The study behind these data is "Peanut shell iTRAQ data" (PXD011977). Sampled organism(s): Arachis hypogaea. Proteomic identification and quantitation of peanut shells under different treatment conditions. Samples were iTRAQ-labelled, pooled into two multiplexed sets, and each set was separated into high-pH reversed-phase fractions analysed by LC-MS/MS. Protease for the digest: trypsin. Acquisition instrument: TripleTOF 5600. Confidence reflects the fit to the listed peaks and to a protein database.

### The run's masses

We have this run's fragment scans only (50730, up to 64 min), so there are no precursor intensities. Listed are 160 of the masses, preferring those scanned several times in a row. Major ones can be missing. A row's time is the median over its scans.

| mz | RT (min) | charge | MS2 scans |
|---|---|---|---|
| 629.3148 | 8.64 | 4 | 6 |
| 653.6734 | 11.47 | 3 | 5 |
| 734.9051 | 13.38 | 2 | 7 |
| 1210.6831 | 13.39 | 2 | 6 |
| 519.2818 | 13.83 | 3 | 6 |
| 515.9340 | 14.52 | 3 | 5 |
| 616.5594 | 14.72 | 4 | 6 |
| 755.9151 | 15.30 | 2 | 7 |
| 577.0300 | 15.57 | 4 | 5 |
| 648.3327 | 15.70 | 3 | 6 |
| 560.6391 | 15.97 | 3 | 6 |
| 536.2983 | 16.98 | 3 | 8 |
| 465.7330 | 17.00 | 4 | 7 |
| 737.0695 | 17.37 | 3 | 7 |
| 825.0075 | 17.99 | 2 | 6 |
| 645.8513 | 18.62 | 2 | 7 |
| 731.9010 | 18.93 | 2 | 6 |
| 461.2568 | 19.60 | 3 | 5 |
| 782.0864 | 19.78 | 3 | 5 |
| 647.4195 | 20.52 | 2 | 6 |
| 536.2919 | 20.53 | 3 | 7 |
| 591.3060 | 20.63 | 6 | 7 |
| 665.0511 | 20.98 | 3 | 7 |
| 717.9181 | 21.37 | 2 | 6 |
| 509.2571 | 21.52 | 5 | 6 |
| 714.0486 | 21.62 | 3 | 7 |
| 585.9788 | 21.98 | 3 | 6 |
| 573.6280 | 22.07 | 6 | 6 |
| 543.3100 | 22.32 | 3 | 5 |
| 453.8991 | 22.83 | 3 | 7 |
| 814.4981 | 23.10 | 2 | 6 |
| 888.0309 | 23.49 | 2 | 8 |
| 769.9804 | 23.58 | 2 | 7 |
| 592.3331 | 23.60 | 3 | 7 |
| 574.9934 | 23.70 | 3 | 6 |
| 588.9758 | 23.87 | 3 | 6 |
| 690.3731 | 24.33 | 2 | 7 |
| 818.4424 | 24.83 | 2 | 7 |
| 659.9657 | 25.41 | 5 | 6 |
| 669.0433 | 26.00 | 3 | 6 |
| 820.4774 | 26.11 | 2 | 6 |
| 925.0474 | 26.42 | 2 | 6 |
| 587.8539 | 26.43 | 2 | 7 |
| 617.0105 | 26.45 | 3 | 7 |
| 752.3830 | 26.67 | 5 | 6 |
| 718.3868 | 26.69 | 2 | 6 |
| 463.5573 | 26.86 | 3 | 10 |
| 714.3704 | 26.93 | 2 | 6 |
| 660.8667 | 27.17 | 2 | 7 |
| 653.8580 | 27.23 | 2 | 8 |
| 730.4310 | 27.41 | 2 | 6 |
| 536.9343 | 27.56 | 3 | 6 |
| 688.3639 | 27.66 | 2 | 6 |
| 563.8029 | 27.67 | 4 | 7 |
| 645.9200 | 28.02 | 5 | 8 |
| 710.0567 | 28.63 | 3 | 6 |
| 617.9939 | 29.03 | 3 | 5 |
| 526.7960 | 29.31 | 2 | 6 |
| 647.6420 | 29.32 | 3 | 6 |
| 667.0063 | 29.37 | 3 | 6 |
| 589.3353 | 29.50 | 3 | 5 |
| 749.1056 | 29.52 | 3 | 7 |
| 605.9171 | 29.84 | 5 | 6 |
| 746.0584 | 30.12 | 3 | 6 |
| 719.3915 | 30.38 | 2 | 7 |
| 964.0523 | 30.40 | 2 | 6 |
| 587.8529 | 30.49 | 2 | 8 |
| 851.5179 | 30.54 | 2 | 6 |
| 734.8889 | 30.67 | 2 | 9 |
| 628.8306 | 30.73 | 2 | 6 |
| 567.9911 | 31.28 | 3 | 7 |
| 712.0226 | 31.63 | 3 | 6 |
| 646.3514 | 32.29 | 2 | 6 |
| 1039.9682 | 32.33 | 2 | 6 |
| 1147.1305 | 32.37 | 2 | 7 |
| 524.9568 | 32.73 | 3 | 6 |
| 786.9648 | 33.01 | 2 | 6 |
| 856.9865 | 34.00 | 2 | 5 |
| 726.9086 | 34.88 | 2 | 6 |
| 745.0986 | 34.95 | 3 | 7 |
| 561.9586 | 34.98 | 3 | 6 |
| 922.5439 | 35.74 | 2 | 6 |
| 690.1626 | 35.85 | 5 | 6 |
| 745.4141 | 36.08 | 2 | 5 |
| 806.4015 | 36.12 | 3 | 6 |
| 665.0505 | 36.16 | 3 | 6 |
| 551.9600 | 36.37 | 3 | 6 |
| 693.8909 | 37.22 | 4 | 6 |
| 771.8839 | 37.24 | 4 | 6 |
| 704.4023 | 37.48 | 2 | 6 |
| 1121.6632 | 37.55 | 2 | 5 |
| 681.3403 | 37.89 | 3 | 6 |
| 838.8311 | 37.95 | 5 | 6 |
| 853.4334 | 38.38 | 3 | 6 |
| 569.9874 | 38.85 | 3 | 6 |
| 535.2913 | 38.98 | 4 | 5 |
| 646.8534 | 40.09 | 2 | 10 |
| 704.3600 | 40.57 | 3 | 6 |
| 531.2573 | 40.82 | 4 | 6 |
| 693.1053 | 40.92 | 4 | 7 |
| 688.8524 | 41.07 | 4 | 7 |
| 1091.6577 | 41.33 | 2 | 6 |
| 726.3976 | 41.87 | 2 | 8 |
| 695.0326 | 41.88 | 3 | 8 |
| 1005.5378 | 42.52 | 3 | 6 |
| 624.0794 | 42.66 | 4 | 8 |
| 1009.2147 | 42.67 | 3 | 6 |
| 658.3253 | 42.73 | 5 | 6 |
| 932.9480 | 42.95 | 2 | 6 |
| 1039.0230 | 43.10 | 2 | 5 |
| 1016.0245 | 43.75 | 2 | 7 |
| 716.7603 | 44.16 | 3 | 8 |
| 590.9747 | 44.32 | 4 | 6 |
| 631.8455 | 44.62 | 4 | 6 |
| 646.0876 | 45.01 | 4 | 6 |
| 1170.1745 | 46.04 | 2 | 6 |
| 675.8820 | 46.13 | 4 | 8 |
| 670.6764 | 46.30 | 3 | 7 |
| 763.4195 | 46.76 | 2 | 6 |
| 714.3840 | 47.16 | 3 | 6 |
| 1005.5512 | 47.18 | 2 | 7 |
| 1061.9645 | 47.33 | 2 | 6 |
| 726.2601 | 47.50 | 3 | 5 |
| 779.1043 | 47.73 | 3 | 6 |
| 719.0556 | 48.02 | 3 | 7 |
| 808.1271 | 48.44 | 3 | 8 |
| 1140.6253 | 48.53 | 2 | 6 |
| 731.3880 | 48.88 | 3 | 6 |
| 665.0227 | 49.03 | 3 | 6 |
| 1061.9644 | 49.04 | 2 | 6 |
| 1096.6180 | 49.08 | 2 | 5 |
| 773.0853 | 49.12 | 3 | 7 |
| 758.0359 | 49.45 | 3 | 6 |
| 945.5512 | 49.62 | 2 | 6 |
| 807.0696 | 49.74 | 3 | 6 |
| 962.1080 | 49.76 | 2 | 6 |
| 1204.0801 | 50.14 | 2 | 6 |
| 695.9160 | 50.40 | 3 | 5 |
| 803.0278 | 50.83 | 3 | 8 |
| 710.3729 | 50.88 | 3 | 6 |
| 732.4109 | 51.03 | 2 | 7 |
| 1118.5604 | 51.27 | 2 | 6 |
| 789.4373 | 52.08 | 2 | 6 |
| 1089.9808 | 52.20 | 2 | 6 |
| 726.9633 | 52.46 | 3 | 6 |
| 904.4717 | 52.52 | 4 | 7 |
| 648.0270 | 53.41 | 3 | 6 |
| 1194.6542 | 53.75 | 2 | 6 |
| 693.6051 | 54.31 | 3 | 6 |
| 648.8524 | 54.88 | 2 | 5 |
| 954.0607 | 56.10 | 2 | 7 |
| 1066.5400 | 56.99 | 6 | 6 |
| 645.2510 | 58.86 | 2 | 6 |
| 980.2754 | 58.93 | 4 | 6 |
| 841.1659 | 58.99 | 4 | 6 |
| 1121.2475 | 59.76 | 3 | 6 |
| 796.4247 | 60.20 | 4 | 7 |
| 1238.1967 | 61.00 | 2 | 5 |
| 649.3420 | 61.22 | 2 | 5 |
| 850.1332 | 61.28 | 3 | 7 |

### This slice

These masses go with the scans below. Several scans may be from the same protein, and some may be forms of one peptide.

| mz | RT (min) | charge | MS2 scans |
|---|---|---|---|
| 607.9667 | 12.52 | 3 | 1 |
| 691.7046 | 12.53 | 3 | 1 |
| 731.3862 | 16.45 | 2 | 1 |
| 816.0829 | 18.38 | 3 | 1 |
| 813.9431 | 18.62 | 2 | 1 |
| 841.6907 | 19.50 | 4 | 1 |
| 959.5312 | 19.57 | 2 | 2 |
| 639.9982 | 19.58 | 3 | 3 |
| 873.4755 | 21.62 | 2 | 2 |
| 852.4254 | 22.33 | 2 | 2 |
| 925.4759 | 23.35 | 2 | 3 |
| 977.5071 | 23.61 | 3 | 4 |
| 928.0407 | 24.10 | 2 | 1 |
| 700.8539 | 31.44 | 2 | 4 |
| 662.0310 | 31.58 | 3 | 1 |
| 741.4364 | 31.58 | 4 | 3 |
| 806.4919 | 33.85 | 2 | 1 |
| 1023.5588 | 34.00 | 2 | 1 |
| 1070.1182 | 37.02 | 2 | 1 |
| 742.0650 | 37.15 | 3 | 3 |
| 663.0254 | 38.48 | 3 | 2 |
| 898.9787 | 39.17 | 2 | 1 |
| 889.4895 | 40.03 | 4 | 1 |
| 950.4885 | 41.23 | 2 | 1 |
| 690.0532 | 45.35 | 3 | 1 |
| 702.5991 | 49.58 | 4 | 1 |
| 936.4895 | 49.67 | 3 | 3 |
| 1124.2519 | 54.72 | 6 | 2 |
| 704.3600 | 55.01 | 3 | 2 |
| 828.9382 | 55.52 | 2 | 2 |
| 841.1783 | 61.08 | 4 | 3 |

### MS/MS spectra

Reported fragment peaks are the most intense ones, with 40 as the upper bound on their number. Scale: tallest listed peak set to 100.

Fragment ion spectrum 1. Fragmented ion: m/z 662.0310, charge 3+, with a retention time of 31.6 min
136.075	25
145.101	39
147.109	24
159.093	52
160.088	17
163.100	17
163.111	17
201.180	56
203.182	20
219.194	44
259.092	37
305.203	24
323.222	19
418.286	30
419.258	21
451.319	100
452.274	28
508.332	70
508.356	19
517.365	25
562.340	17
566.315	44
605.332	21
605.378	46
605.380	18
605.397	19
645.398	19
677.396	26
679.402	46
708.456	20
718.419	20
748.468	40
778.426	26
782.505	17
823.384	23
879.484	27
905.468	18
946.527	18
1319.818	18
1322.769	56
Shortlist:
* [+304.2054]-NWISSVGVESIGK[+304.2054], 99%
Source protein: Ribulose bisphosphate carboxylase/oxygenase activase, chloroplastic (Ahy_B02g060813, A0A445AJL0)
Assignments:
159.093 Imm-W
419.258 b1
451.319 y1
508.332 y2
605.332 b2
708.456 y4
718.419 b3

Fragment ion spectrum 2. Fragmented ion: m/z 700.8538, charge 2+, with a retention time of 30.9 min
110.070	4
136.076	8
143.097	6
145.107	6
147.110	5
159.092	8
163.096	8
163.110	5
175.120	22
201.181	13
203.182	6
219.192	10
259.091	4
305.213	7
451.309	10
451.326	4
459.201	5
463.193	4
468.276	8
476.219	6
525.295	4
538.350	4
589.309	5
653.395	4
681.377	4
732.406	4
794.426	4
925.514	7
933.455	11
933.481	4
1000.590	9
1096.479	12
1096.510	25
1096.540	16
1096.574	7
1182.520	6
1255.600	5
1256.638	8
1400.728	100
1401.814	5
Shortlist:
* [+304.2054]-YGGVMLWDR, 95%
Source protein: Acidic endochitinase (DS421_19g668200, A0A6B9VCC1)
Assignments:
136.076 Imm-Y
159.092 Imm-W
175.120 y1
305.213 whole tag
459.201 y3-NH3
468.276 b1
476.219 y3
525.295 b2
589.309 y4
653.395 a4
681.377 b4
794.426 b5-H2O
925.514 b6
933.455 y8
1400.728 prec

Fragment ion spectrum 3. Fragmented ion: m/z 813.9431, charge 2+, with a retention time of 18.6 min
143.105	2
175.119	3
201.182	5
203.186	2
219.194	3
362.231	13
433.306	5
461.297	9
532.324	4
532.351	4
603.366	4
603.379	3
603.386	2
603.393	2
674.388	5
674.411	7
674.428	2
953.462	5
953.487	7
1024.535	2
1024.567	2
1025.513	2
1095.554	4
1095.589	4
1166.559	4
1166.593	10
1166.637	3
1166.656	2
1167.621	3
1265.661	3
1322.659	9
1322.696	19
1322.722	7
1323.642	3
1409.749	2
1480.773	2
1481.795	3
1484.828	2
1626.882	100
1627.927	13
Shortlist:
* [+304.2054]-GVAAAPVTNFYGR, 99%
Source protein: Beta-hexosaminidase (Ahy_B09g099560, A0A444XU92)
Assignments:
175.119 y1
362.231 b1
433.306 a2
461.297 b2
603.379 b4
674.411 b5
953.487 y8
1024.535 y9
1095.554 y10
1166.593 y11
1265.661 y12
1626.882 prec

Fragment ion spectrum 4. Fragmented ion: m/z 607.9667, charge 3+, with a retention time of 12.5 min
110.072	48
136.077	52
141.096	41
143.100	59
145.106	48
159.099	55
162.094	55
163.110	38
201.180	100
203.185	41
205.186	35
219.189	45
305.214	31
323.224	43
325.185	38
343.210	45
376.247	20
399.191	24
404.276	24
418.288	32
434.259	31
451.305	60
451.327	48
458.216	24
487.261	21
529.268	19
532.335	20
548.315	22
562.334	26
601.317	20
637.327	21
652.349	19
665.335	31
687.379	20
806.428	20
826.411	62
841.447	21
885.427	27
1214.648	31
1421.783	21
Shortlist:
* [+304.2054]-EQGYTIPEPSSPGR, 60%
Source protein: heme oxygenase (biliverdin-producing) (Ahy_A04g020992, A0A445DIZ5), if the peptide is right
Assignments:
136.077 Imm-Y
305.214 whole tag
399.191 y4-NH3
434.259 b1
601.317 b3-H2O
826.411 y8

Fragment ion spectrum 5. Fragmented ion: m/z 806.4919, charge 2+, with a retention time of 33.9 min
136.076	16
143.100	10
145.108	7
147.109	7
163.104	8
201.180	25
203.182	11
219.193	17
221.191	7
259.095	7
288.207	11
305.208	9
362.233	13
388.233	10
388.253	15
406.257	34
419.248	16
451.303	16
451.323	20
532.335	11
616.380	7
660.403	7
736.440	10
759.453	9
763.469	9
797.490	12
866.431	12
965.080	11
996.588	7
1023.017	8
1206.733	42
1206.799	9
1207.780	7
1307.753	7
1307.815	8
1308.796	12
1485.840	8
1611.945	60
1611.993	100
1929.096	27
Shortlist:
* [+304.2054]-TPLFLGLDK[+304.2054], 99%
Source protein: Subtilisin-like protease SBT1.7 (Ahy_A01g003473, A0A445ETI5)
Assignments:
305.208 whole tag
406.257 b1
451.323 y1
736.440 y4
763.469 b4
797.490 prec-H2O^2
996.588 y6
1206.733 y8

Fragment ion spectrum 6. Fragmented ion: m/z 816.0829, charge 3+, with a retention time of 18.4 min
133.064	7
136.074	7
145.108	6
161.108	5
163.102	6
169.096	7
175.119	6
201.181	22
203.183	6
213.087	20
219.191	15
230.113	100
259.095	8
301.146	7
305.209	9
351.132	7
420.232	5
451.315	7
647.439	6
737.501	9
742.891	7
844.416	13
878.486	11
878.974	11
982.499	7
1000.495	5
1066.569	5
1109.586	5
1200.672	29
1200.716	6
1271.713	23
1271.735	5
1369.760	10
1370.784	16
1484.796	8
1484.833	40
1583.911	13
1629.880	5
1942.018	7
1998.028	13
Shortlist:
* [+304.2054]-K[+304.2054]YGQDAVNVGDEGGFAPN, 99%
Source protein: phosphopyruvate hydratase (Ahy_A06g027922, A0A445CQ67)
Assignments:
136.074 Imm-Y
169.096 AP internal
213.087 y2-NH3
230.113 y2
301.146 y3
305.209 whole tag
737.501 b1
878.486 b11^2
1200.672 b5
1271.713 b6
1370.784 b7
1484.833 b8
1583.911 b9
1942.018 b13

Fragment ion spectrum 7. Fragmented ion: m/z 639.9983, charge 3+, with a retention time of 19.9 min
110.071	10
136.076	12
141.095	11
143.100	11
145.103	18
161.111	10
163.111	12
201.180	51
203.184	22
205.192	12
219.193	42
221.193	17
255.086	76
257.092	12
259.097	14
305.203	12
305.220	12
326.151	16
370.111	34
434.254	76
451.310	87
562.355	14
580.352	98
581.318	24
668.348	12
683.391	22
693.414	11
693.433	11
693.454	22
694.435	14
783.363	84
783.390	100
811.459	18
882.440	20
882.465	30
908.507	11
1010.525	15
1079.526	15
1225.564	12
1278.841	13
Shortlist:
* [+304.2054]-EFSDVQSQIEK[+304.2054], 99%
Source protein: 65-kDa microtubule-associated protein (Ahy_A01g004680, A0A445EWU8)
Assignments:
434.254 b1
451.310 y1
562.355 y2-H2O
580.352 y2
581.318 b2
668.348 b3
693.454 y3
783.390 b4
882.440 b5
1010.525 b6
1079.526 b7-H2O

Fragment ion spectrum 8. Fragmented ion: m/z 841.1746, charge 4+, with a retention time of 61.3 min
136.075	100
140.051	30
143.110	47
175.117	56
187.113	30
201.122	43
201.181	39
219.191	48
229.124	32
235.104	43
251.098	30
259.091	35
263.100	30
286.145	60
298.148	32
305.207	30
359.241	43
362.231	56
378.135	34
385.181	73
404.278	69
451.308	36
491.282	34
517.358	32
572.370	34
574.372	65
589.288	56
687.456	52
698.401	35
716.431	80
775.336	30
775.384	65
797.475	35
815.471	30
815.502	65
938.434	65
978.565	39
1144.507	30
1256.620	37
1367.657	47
Shortlist:
* [+304.2054]-GPLGSVYLDGIDFDIEGGSNLYWDDLAR, 90%
Source protein: Acidic endochitinase (DS421_19g668200, A0A6B9VCC1)
Assignments:
136.075 Imm-Y
175.117 y1
229.124 y4-NH3^2
286.145 y5-H2O^2
359.241 y3
362.231 b1
572.370 b3
589.288 y5
698.401 b5-H2O
716.431 b5
775.384 y6
797.475 b6-H2O
815.502 b6
938.434 y7
978.565 b7

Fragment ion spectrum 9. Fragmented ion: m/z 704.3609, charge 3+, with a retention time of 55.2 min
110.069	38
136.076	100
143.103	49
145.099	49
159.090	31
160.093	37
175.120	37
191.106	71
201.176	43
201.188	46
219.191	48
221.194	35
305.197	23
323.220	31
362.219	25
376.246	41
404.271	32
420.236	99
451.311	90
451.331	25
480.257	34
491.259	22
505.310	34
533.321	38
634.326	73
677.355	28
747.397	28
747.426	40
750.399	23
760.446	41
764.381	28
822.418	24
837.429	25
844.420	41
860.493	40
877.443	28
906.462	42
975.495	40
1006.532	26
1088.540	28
Shortlist:
* [+304.2054]-AEEILYLMQNNEALR, 99%
Source protein: 1,3-beta-glucan synthase (Ahy_A10g051078, A0A445BBI0)
Assignments:
136.076 Imm-Y
175.120 y1
376.246 b1
634.326 b3
844.420 y7
860.493 b5
1088.540 y9

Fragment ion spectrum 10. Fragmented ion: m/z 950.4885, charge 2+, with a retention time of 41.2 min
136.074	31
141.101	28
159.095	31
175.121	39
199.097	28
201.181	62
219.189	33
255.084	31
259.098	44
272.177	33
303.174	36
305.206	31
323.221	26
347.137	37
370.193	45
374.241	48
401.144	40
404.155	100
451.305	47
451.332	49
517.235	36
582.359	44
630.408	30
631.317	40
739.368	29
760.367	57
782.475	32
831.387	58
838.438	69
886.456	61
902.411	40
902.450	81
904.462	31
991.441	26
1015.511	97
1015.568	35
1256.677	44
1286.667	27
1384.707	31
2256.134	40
Shortlist: none found

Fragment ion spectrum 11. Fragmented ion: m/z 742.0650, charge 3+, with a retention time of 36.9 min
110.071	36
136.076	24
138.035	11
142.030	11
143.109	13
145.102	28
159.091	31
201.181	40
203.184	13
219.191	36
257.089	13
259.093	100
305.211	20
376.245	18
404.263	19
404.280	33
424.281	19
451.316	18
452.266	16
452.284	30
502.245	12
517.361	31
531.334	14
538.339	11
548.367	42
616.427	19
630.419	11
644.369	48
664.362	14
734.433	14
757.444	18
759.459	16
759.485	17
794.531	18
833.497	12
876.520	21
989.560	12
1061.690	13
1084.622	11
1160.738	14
Shortlist:
* [+304.2054]-VLVYSGDQDSVLPLTGTR, 90%
Source protein: Carboxypeptidase (Ahy_B02g060232, A0A445AI67)
Assignments:
136.076 Imm-Y
305.211 whole tag
404.280 b1
517.361 b2
616.427 b3
644.369 y6
757.444 y7

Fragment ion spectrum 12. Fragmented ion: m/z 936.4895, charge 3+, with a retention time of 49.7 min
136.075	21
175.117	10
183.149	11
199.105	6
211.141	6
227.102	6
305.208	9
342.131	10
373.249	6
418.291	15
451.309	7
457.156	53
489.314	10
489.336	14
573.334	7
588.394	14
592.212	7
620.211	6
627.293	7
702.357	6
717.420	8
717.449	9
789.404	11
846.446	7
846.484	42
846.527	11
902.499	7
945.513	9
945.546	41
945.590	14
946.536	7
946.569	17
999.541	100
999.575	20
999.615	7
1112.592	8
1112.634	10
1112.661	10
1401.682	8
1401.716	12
Shortlist:
* [+304.2054]-LAVEEVPEDDYMLPLSEAEVVR, 99%
Source protein: 3-methyl-2-oxobutanoate dehydrogenase (2-methylpropanoyl-transferring) (Ahy_A05g023037, A0A445D2C3)
Assignments:
136.075 Imm-Y
175.117 y1
183.149 LP-CO internal
199.105 PE-CO internal
211.141 LP internal
227.102 PE internal
305.208 whole tag
373.249 y3
418.291 b1
457.156 PEDD internal
489.336 b2
573.334 y5
588.394 b3
627.293 PLSEAE internal
717.449 b4
789.404 y7
846.484 b5
902.499 y8
945.546 b6
999.541 y9
1112.634 y10
1401.716 b10

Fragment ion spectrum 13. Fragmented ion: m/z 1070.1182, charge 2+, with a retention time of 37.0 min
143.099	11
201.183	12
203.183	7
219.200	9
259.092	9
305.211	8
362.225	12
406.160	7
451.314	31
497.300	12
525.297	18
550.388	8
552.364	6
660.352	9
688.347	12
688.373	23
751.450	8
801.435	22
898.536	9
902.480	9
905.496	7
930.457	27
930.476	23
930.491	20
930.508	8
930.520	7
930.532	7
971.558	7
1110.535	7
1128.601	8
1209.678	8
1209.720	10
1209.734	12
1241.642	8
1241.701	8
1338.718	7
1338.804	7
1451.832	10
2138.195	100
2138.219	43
Shortlist:
* [+304.2054]-GYYIEPTIFSNVK[+304.2054], 99%
Source protein: Aldehyde dehydrogenase 1 (Ahy_A05g023129, A0A445D2H9)
Assignments:
305.211 whole tag
451.314 y1
497.300 a2
525.297 b2
550.388 y2
688.373 b3
751.450 y4
801.435 b4
898.536 y5
930.491 b5
1128.601 b7
1209.720 y8
1451.832 y10

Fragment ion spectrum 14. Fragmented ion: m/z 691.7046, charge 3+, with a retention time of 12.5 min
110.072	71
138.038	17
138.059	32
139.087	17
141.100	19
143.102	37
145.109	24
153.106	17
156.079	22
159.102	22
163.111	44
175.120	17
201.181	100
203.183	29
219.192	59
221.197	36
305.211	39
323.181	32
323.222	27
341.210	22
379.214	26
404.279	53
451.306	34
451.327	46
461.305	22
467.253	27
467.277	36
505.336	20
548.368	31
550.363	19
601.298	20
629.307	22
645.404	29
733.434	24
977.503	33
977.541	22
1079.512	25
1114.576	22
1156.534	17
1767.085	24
Shortlist:
* [+304.2054]-VTIDEDHSLNPPK[+304.2054], 99%
Source protein: Probable glucan 1,3-alpha-glucosidase (Ahy_A08g040975, A0A445C184)
Assignments:
110.072 Imm-H
305.211 whole tag
404.279 b1
505.336 b2
548.368 y2
601.298 b8^2
733.434 b4
977.503 b6
1114.576 b7

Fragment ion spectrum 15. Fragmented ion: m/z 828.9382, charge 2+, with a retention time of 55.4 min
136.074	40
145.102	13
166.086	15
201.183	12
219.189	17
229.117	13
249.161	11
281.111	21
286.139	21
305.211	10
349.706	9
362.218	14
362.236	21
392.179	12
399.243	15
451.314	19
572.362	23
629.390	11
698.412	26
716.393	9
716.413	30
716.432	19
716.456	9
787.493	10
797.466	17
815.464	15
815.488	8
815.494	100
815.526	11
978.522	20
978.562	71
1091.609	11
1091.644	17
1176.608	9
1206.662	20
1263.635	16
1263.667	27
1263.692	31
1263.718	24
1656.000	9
Compared with scan 8, this peptide measures about 1704.81 Da lighter. The peaks in common include scan 8's b1, b3, b5, b6 and b7.
Shortlist:
* [+304.2054]-GPLGSVYLDGIDF, 99%
Source protein: Acidic endochitinase (DS421_19g668200, A0A6B9VCC1)
Assignments:
136.074 Imm-Y
166.086 y1
229.117 LD internal
281.111 y2
286.139 LDG internal
305.211 whole tag
362.236 b1
392.179 YLD internal
572.362 b3
629.390 b4
698.412 b5-H2O
716.432 b5
787.493 a6
815.494 b6
978.562 b7
1091.644 b8
1206.662 b9
1263.692 b10

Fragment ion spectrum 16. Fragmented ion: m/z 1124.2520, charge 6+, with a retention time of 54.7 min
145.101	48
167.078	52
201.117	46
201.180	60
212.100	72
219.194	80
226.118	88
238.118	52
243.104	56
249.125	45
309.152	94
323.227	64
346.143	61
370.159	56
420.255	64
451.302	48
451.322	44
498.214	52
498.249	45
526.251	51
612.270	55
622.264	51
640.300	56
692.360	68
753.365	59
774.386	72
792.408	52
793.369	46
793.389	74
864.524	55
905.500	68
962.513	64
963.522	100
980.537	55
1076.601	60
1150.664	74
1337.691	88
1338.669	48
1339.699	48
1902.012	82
Shortlist: no peptide assigned

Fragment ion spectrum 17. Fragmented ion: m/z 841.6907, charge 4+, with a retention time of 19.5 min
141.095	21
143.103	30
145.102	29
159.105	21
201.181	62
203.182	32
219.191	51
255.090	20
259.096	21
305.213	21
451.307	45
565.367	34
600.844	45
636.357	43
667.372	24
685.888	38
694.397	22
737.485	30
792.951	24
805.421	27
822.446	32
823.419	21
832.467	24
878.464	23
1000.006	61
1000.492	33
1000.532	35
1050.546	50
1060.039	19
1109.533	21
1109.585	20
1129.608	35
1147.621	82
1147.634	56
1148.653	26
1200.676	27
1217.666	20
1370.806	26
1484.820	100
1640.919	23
Against scan 6, the neutral mass is about 917.51 Da heavier. Shared peaks include scan 6's b5, b7 and b8. Moved by the same mass: scan 6's y2 to 1147.621 (y7 here).
Shortlist:
* [+304.2054]-K[+304.2054]YGQDAVNVGDEGGFAPN[+0.9840]IQENK[+304.2054], 70%
* [+304.2054]-K[+304.2054]YGQDAVNVGDEGGFAPNIQENK[+304.2054] via the M+1 peak, 20%
Source protein: phosphopyruvate hydratase (Ahy_A06g027922, A0A445CQ67)
Assignments for the leading candidate:
451.307 y1
565.367 y2
600.844 b5^2
636.357 b6^2
685.888 b7^2
694.397 y3
805.421 y4-NH3
822.446 y4
878.464 b11^2
1000.006 b14^2
1050.546 y6
1129.608 y7-H2O
1147.621 y7
1200.676 b5
1370.806 b7
1484.820 b8
1640.919 b10

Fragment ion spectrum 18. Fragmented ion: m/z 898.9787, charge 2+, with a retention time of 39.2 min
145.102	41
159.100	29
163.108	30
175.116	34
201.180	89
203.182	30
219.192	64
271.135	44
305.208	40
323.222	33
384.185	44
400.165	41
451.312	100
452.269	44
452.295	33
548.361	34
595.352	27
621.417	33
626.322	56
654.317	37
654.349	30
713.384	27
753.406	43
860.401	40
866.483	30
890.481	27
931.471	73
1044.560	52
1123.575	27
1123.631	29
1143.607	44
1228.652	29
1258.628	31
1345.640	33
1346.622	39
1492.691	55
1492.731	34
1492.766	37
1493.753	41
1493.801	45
Shortlist:
* [+304.2054]-FSDVLAFSGPAPER, 99%
Source protein: NADP-dependent oxidoreductase domain-containing protein (Ahy_B09g100165, A0A444XW20)
Assignments:
175.116 y1
384.185 y3-NH3
626.322 y6
654.349 b3
753.406 b4
866.483 b5
890.481 prec-NH3^2
931.471 y9
1044.560 y10
1143.607 y11
1228.652 b9
1258.628 y12
1493.801 b12

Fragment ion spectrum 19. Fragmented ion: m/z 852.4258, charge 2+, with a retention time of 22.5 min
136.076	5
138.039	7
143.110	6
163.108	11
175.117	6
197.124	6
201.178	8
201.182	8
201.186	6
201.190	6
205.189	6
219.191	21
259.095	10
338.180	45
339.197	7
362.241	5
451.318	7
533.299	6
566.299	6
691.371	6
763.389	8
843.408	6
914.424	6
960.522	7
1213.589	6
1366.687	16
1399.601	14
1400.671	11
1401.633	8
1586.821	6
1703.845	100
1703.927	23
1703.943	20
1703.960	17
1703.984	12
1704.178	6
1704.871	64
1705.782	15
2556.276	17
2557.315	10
Shortlist:
* [+304.2054]-GEGGGTFVELDYR, 99%
Source protein: DNA polymerase alpha subunit B (Ahy_B10g101636, A0A444X037)
Assignments:
136.076 Imm-Y
175.117 y1
338.180 y2
362.241 b1
566.299 y4
763.389 b6
1213.589 y11
1366.687 b11

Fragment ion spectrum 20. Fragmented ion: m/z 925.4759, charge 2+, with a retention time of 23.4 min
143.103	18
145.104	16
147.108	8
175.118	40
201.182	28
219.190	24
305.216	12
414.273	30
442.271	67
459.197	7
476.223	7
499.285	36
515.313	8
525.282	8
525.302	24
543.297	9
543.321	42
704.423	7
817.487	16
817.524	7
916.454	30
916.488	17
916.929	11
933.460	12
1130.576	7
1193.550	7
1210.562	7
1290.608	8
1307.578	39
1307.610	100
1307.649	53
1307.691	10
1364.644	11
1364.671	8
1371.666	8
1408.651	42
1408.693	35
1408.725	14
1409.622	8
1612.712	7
Relative to scan 2, this peptide measures about 449.24 Da heavier. Recurring here: scan 2's y1, y3 and y8.
Shortlist:
* [+304.2054]-HTPNYGGVMLWDR, 99%
Source protein: Acidic endochitinase (DS421_19g668200, A0A6B9VCC1)
Assignments:
175.118 y1
414.273 a1
442.271 b1
459.197 y3-NH3
476.223 y3
525.302 b2-H2O
543.321 b2
916.454 prec-H2O^2
933.460 y8
1130.576 b8
1193.550 y10-NH3
1210.562 y10
1290.608 y11-NH3
1307.610 y11
1408.651 y12

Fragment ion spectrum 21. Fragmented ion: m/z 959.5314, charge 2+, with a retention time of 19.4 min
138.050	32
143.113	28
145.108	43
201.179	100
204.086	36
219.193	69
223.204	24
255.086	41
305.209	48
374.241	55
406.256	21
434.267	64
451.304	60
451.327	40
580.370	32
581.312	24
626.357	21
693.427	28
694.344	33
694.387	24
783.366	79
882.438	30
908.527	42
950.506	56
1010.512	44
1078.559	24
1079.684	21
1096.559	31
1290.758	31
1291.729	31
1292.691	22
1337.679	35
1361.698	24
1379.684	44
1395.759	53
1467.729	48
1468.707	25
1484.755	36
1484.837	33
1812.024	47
Same neutral mass as scan 7, in a different charge state. Recurring here: scan 7's b2, b5 and b6.
Shortlist:
* [+304.2054]-EFSDVQSQIEK[+304.2054], 98%
Source protein: 65-kDa microtubule-associated protein (Ahy_A01g004680, A0A445EWU8)
Assignments:
406.256 a1
451.327 y1
580.370 y2
581.312 b2
882.438 b5
908.527 y5
950.506 prec-H2O^2
1010.512 b6
1467.729 b10

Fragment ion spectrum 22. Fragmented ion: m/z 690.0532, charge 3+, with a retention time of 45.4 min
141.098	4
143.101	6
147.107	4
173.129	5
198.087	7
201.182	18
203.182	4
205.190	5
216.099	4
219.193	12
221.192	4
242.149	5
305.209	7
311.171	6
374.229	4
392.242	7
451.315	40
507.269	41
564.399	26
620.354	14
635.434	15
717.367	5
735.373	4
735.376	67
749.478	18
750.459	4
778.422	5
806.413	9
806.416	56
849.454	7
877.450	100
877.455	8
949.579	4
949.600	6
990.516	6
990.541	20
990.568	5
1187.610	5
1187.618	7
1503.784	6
Shortlist:
* [+304.2054]-SDIEGAAAVLDSAIK[+304.2054], 98%
Source protein: Signal recognition particle subunit SRP72 (Ahy_B03g061840, A0A444ZS74)
Assignments:
242.149 AAV internal
305.209 whole tag
392.242 b1
451.315 y1
507.269 b2
564.399 y2
620.354 b3
635.434 y3
778.422 a5
806.416 b5
849.454 a6
877.455 b6

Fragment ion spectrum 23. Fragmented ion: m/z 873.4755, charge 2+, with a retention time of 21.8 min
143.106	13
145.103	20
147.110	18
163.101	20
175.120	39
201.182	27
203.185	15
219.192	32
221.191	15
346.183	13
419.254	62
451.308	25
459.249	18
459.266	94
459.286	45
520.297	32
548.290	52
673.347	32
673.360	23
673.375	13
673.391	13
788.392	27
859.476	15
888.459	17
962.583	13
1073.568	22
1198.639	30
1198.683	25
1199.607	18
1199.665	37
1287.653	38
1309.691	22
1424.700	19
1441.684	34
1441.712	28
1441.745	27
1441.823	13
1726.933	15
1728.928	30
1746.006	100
Shortlist:
* [+304.2054]-NEPTIVDVDLGNR, 99%
Source protein: 3-dehydroquinate synthase, chloroplastic (Ahy_Scaffold1g107126, A0A444WUN5)
Assignments:
175.120 y1
346.183 y3
419.254 b1
459.266 y4
520.297 a2
548.290 b2
673.360 y6
788.392 y7
859.476 b5
1073.568 b7
1198.639 y11
1287.653 b9
1309.691 y12-H2O

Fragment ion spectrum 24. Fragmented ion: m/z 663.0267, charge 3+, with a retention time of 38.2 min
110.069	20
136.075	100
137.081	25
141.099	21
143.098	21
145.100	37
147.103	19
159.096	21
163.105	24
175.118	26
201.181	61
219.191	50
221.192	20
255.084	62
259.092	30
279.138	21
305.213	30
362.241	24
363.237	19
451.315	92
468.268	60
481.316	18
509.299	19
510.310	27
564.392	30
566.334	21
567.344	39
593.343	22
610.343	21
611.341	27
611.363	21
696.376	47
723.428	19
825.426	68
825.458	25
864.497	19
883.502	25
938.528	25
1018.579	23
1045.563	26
Shortlist:
* [+304.2054]-YVEEIAGDELLK[+304.2054], 99%
Source protein: polyribonucleotide nucleotidyltransferase (Ahy_A06g029041, A0A445CS80)
Assignments:
136.075 Imm-Y
137.081 Imm-Y+i
305.213 whole tag
451.315 y1
468.268 b1
564.392 y2
567.344 b2
696.376 b3
825.426 b4
938.528 b5

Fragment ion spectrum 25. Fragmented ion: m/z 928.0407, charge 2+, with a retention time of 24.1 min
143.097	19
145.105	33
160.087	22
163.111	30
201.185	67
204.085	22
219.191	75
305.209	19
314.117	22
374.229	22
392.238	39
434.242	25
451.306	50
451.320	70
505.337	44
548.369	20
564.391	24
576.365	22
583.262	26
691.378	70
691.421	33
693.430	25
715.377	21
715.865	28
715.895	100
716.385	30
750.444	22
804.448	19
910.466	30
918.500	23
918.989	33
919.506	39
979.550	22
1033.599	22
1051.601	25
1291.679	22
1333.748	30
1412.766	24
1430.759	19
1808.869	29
Shortlist:
* [+304.2054]-SLADITQEEIK[+304.2054], 99%
Source protein: Inositol-tetrakisphosphate 1-kinase (Ahy_B01g054801, A0A445AUB9)
Assignments:
392.238 b1
451.320 y1
505.337 b2
548.369 a3
564.391 y2
576.365 b3
919.506 prec-NH3^2
1033.599 b7
1051.601 y6
1291.679 b9
1333.748 y9-NH3

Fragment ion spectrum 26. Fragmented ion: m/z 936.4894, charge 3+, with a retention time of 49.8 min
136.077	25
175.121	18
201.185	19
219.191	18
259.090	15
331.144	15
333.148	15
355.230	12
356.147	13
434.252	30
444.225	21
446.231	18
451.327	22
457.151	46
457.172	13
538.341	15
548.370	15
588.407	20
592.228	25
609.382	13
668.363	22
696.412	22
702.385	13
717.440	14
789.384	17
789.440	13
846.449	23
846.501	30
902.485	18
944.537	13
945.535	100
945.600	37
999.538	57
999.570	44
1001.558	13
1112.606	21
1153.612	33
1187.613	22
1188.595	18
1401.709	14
Same precursor as scan 12 and at about the same time. Recurring here: that scan's b3, b4, b5, b10, y1, y8 and y9.
Shortlist:
* [+304.2054]-LAVEEVPEDDYMLPLSEAEVVR, 90%
Source protein: 3-methyl-2-oxobutanoate dehydrogenase (2-methylpropanoyl-transferring) (Ahy_A05g023037, A0A445D2C3)
Assignments:
136.077 Imm-Y
175.121 y1
588.407 b3
702.385 y6
717.440 b4
846.501 b5
902.485 y8
999.538 y9
1401.709 b10

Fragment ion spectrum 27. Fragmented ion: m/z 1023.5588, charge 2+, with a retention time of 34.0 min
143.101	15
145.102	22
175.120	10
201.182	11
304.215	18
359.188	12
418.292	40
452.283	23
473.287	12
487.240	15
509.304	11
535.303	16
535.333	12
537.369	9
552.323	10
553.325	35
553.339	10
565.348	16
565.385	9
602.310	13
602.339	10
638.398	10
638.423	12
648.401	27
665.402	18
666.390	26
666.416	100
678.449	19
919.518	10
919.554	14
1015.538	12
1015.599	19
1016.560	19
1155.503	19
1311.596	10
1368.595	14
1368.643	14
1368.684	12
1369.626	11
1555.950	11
Shortlist:
* [+304.2054]-LFIGGVSYSTDEQGLR, 90%
Source protein: RRM domain-containing protein (Ahy_A01g000213, A0A445EJK4)
Assignments:
175.120 y1
418.292 b1
473.287 y4
537.369 a2
678.449 b3
1311.596 y12
1368.643 y13

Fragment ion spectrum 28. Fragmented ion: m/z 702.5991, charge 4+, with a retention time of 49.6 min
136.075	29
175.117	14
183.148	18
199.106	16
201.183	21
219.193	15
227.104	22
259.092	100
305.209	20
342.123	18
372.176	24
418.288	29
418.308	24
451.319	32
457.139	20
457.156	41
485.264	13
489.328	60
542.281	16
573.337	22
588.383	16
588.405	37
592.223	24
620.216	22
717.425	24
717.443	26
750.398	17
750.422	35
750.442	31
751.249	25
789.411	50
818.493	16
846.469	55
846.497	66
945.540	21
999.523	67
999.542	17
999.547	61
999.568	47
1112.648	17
The same neutral mass as scan 26, in a different charge state and at about the same time. Recurring here: that scan's b3, b4, b5, y1 and y9.
Shortlist:
* [+304.2054]-LAVEEVPEDDYMLPLSEAEVVR, 90%
Source protein: 3-methyl-2-oxobutanoate dehydrogenase (2-methylpropanoyl-transferring) (Ahy_A05g023037, A0A445D2C3)
Assignments:
136.075 Imm-Y
175.117 y1
457.156 PEDD internal
485.264 y4-NH3
489.328 b2
573.337 y5
588.405 b3
620.216 PEDDY internal
717.443 b4
789.411 y7
818.493 a5
846.497 b5
945.540 b6
999.547 y9
1112.648 y10

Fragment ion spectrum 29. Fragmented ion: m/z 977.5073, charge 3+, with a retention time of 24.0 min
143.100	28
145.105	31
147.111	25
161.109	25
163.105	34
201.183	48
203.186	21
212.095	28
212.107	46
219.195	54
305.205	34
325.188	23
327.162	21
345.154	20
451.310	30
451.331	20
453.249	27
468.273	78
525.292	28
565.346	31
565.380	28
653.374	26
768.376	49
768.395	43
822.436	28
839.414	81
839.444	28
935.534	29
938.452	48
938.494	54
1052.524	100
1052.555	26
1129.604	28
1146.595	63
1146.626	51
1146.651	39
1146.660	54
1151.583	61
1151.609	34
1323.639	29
Shortlist:
* [+304.2054]-YGQDAVNVGDEGGFAPNIQENK[+304.2054], 99%
Source protein: phosphopyruvate hydratase (Ahy_A06g027922, A0A445CQ67)
Assignments:
451.310 y1
468.273 b1
525.292 b2
768.376 b4
839.414 b5
935.534 y5
938.494 b6
1052.524 b7
1129.604 y7-NH3
1146.626 y7
1151.583 b8
1323.639 b10

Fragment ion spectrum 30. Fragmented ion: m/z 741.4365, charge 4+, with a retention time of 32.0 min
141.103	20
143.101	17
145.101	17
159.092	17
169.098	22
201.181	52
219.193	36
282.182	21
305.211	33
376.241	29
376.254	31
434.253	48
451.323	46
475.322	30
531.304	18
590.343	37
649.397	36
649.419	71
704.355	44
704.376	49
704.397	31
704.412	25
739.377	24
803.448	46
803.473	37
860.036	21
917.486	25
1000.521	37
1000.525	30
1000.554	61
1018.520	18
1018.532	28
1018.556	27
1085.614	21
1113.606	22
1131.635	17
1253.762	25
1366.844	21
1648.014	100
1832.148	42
Shortlist:
* [+304.2054]-AVN[+0.9840]NVNTIIAPALIGK[+304.2054]DPTK[+304.2054], 98%
Source protein: phosphopyruvate hydratase (Ahy_A06g027922, A0A445CQ67)
Assignments:
141.103 AP-CO internal
169.098 AP internal
282.182 IAP internal
305.211 whole tag
376.254 b1
451.323 y1
475.322 b2
590.343 b3
649.419 y3
704.397 b4
803.448 b5
860.036 y11^2
917.486 b6
1000.525 b7-H2O
1018.556 b7
1113.606 b8-H2O
1131.635 b8
1253.762 y6
1366.844 y7
1648.014 y10
1832.148 y12

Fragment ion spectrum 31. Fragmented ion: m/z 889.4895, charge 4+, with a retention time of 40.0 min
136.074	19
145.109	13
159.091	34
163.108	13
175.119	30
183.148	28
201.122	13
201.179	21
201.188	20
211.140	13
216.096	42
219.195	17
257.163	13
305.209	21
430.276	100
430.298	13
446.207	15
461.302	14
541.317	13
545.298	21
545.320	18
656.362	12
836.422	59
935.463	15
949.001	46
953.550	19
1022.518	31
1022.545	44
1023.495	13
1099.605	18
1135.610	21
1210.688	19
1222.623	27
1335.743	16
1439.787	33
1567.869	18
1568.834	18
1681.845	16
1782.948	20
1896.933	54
Shortlist:
* [+304.2054]-SK[+304.2054]QEETQQNTNPLLLSLSVYQN[+0.9840]GVVR, 99%
Source protein: Probable glucan 1,3-alpha-glucosidase (Ahy_A08g040975, A0A445C184)
Assignments:
136.074 Imm-Y
175.119 y1
201.122 LS internal
216.096 NT internal
257.163 y2-NH3
305.209 whole tag
430.276 y4
541.317 b4^2
545.298 y5
656.362 b6^2
836.422 y7
949.001 b11^2
1022.518 y9
1135.610 y10
1210.688 b5
1222.623 y11
1335.743 y12
1439.787 b7
1567.869 b8
1782.948 b10

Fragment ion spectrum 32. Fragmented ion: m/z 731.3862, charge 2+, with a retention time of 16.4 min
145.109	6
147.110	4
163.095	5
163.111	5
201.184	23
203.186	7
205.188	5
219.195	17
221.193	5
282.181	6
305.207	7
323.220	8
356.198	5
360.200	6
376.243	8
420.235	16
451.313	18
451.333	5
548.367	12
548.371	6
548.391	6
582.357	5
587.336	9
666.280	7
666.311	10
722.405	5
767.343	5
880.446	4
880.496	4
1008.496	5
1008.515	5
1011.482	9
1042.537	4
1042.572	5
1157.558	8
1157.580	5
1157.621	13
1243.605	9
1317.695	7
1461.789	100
Shortlist:
* [+304.2054]-DMDTLMK[+304.2054], 98%
Source protein: 3-dehydroquinate synthase, chloroplastic (Ahy_Scaffold1g107126, A0A444WUN5)
Assignments:
420.235 b1
451.313 y1
582.357 y2
666.311 b3
722.405 prec-H2O^2
767.343 b4
880.446 b5
1011.482 b6
1042.572 y6
1461.789 prec

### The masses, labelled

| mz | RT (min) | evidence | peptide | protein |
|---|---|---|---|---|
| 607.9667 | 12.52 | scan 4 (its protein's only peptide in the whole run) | [+304.2054]-EQGYTIPEPSSPGR (uncertain) | heme oxygenase (biliverdin-producing) (A0A445DIZ5), if the peptide is right (rests on one peptide) |
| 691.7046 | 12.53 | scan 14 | [+304.2054]-VTIDEDHSLNPPK[+304.2054] | Probable glucan 1,3-alpha-glucosidase (A0A445C184) |
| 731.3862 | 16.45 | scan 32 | [+304.2054]-DMDTLMK[+304.2054] | 3-dehydroquinate synthase, chloroplastic (A0A444WUN5) |
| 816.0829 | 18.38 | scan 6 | [+304.2054]-K[+304.2054]YGQDAVNVGDEGGFAPN | phosphopyruvate hydratase (A0A445CQ67) |
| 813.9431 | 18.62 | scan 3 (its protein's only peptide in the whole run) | [+304.2054]-GVAAAPVTNFYGR | Beta-hexosaminidase (A0A444XU92) (rests on one peptide) |
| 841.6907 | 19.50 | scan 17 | [+304.2054]-K[+304.2054]YGQDAVNVGDEGGFAPN[+0.9840]IQENK[+304.2054] (modification uncertain) | phosphopyruvate hydratase (A0A445CQ67) |
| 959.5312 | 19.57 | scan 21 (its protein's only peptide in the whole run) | [+304.2054]-EFSDVQSQIEK[+304.2054] | 65-kDa microtubule-associated protein (A0A445EWU8) (rests on one peptide) |
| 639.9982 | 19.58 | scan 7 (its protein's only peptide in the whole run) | [+304.2054]-EFSDVQSQIEK[+304.2054] | 65-kDa microtubule-associated protein (A0A445EWU8) (rests on one peptide) |
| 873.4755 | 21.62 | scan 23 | [+304.2054]-NEPTIVDVDLGNR | 3-dehydroquinate synthase, chloroplastic (A0A444WUN5) |
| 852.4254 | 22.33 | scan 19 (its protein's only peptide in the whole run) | [+304.2054]-GEGGGTFVELDYR | DNA polymerase alpha subunit B (A0A444X037) (rests on one peptide) |
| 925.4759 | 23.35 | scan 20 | [+304.2054]-HTPNYGGVMLWDR | Acidic endochitinase (A0A6B9VCC1) |
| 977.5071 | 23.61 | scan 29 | [+304.2054]-YGQDAVNVGDEGGFAPNIQENK[+304.2054] | phosphopyruvate hydratase (A0A445CQ67) |
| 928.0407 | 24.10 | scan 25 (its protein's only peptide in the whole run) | [+304.2054]-SLADITQEEIK[+304.2054] | Inositol-tetrakisphosphate 1-kinase (A0A445AUB9) (rests on one peptide) |
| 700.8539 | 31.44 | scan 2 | [+304.2054]-YGGVMLWDR | Acidic endochitinase (A0A6B9VCC1) |
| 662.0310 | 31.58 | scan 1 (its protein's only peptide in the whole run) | [+304.2054]-NWISSVGVESIGK[+304.2054] | Ribulose bisphosphate carboxylase/oxygenase activase, chloroplastic (A0A445AJL0) (rests on one peptide) |
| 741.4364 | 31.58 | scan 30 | [+304.2054]-AVN[+0.9840]NVNTIIAPALIGK[+304.2054]DPTK[+304.2054] | phosphopyruvate hydratase (A0A445CQ67) |
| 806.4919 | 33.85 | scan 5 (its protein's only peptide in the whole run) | [+304.2054]-TPLFLGLDK[+304.2054] | Subtilisin-like protease SBT1.7 (A0A445ETI5) (rests on one peptide) |
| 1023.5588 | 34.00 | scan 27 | [+304.2054]-LFIGGVSYSTDEQGLR | RRM domain-containing protein (A0A445EJK4) |
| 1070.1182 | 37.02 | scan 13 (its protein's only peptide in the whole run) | [+304.2054]-GYYIEPTIFSNVK[+304.2054] | Aldehyde dehydrogenase 1 (A0A445D2H9) (rests on one peptide) |
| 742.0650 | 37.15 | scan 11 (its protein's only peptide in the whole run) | [+304.2054]-VLVYSGDQDSVLPLTGTR | Carboxypeptidase (A0A445AI67) (rests on one peptide) |
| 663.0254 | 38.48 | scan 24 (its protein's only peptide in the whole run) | [+304.2054]-YVEEIAGDELLK[+304.2054] | polyribonucleotide nucleotidyltransferase (A0A445CS80) (rests on one peptide) |
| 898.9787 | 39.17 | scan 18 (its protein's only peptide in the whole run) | [+304.2054]-FSDVLAFSGPAPER | NADP-dependent oxidoreductase domain-containing protein (A0A444XW20) (rests on one peptide) |
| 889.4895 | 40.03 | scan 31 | [+304.2054]-SK[+304.2054]QEETQQNTNPLLLSLSVYQN[+0.9840]GVVR | Probable glucan 1,3-alpha-glucosidase (A0A445C184) |
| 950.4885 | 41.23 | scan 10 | no label | - |
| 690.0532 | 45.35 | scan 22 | [+304.2054]-SDIEGAAAVLDSAIK[+304.2054] | Signal recognition particle subunit SRP72 (A0A444ZS74) |
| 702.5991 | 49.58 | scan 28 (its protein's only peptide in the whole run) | [+304.2054]-LAVEEVPEDDYMLPLSEAEVVR | 3-methyl-2-oxobutanoate dehydrogenase (2-methylpropanoyl-transferring) (A0A445D2C3) (rests on one peptide) |
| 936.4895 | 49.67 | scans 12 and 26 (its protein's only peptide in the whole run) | [+304.2054]-LAVEEVPEDDYMLPLSEAEVVR | 3-methyl-2-oxobutanoate dehydrogenase (2-methylpropanoyl-transferring) (A0A445D2C3) (rests on one peptide) |
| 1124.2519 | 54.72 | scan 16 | no label | - |
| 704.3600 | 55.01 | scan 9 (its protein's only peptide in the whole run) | [+304.2054]-AEEILYLMQNNEALR | 1,3-beta-glucan synthase (A0A445BBI0) (rests on one peptide) |
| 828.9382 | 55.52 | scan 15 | [+304.2054]-GPLGSVYLDGIDF | Acidic endochitinase (A0A6B9VCC1) |
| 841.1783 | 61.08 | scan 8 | [+304.2054]-GPLGSVYLDGIDFDIEGGSNLYWDDLAR | Acidic endochitinase (A0A6B9VCC1) |

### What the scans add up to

- Scans 2, 8, 15 and 20: 4 peptides of Acidic endochitinase (DS421_19g668200, A0A6B9VCC1). These scans cover residues 138-165 and 273-285 of its 339 residues.
- Scans 6, 17, 29 and 30: 4 peptides of phosphopyruvate hydratase (Ahy_A06g027922, A0A445CQ67). These scans cover residues 66-85 and 204-226 of its 444 residues.
- Scans 14 and 31: 2 peptides of Probable glucan 1,3-alpha-glucosidase (Ahy_A08g040975, A0A445C184). These scans cover residues 71-109 of its 923 residues.
- Scans 23 and 32: 2 peptides of 3-dehydroquinate synthase, chloroplastic (Ahy_Scaffold1g107126, A0A444WUN5). These scans cover residues 75-87 and 155-161 of its 441 residues.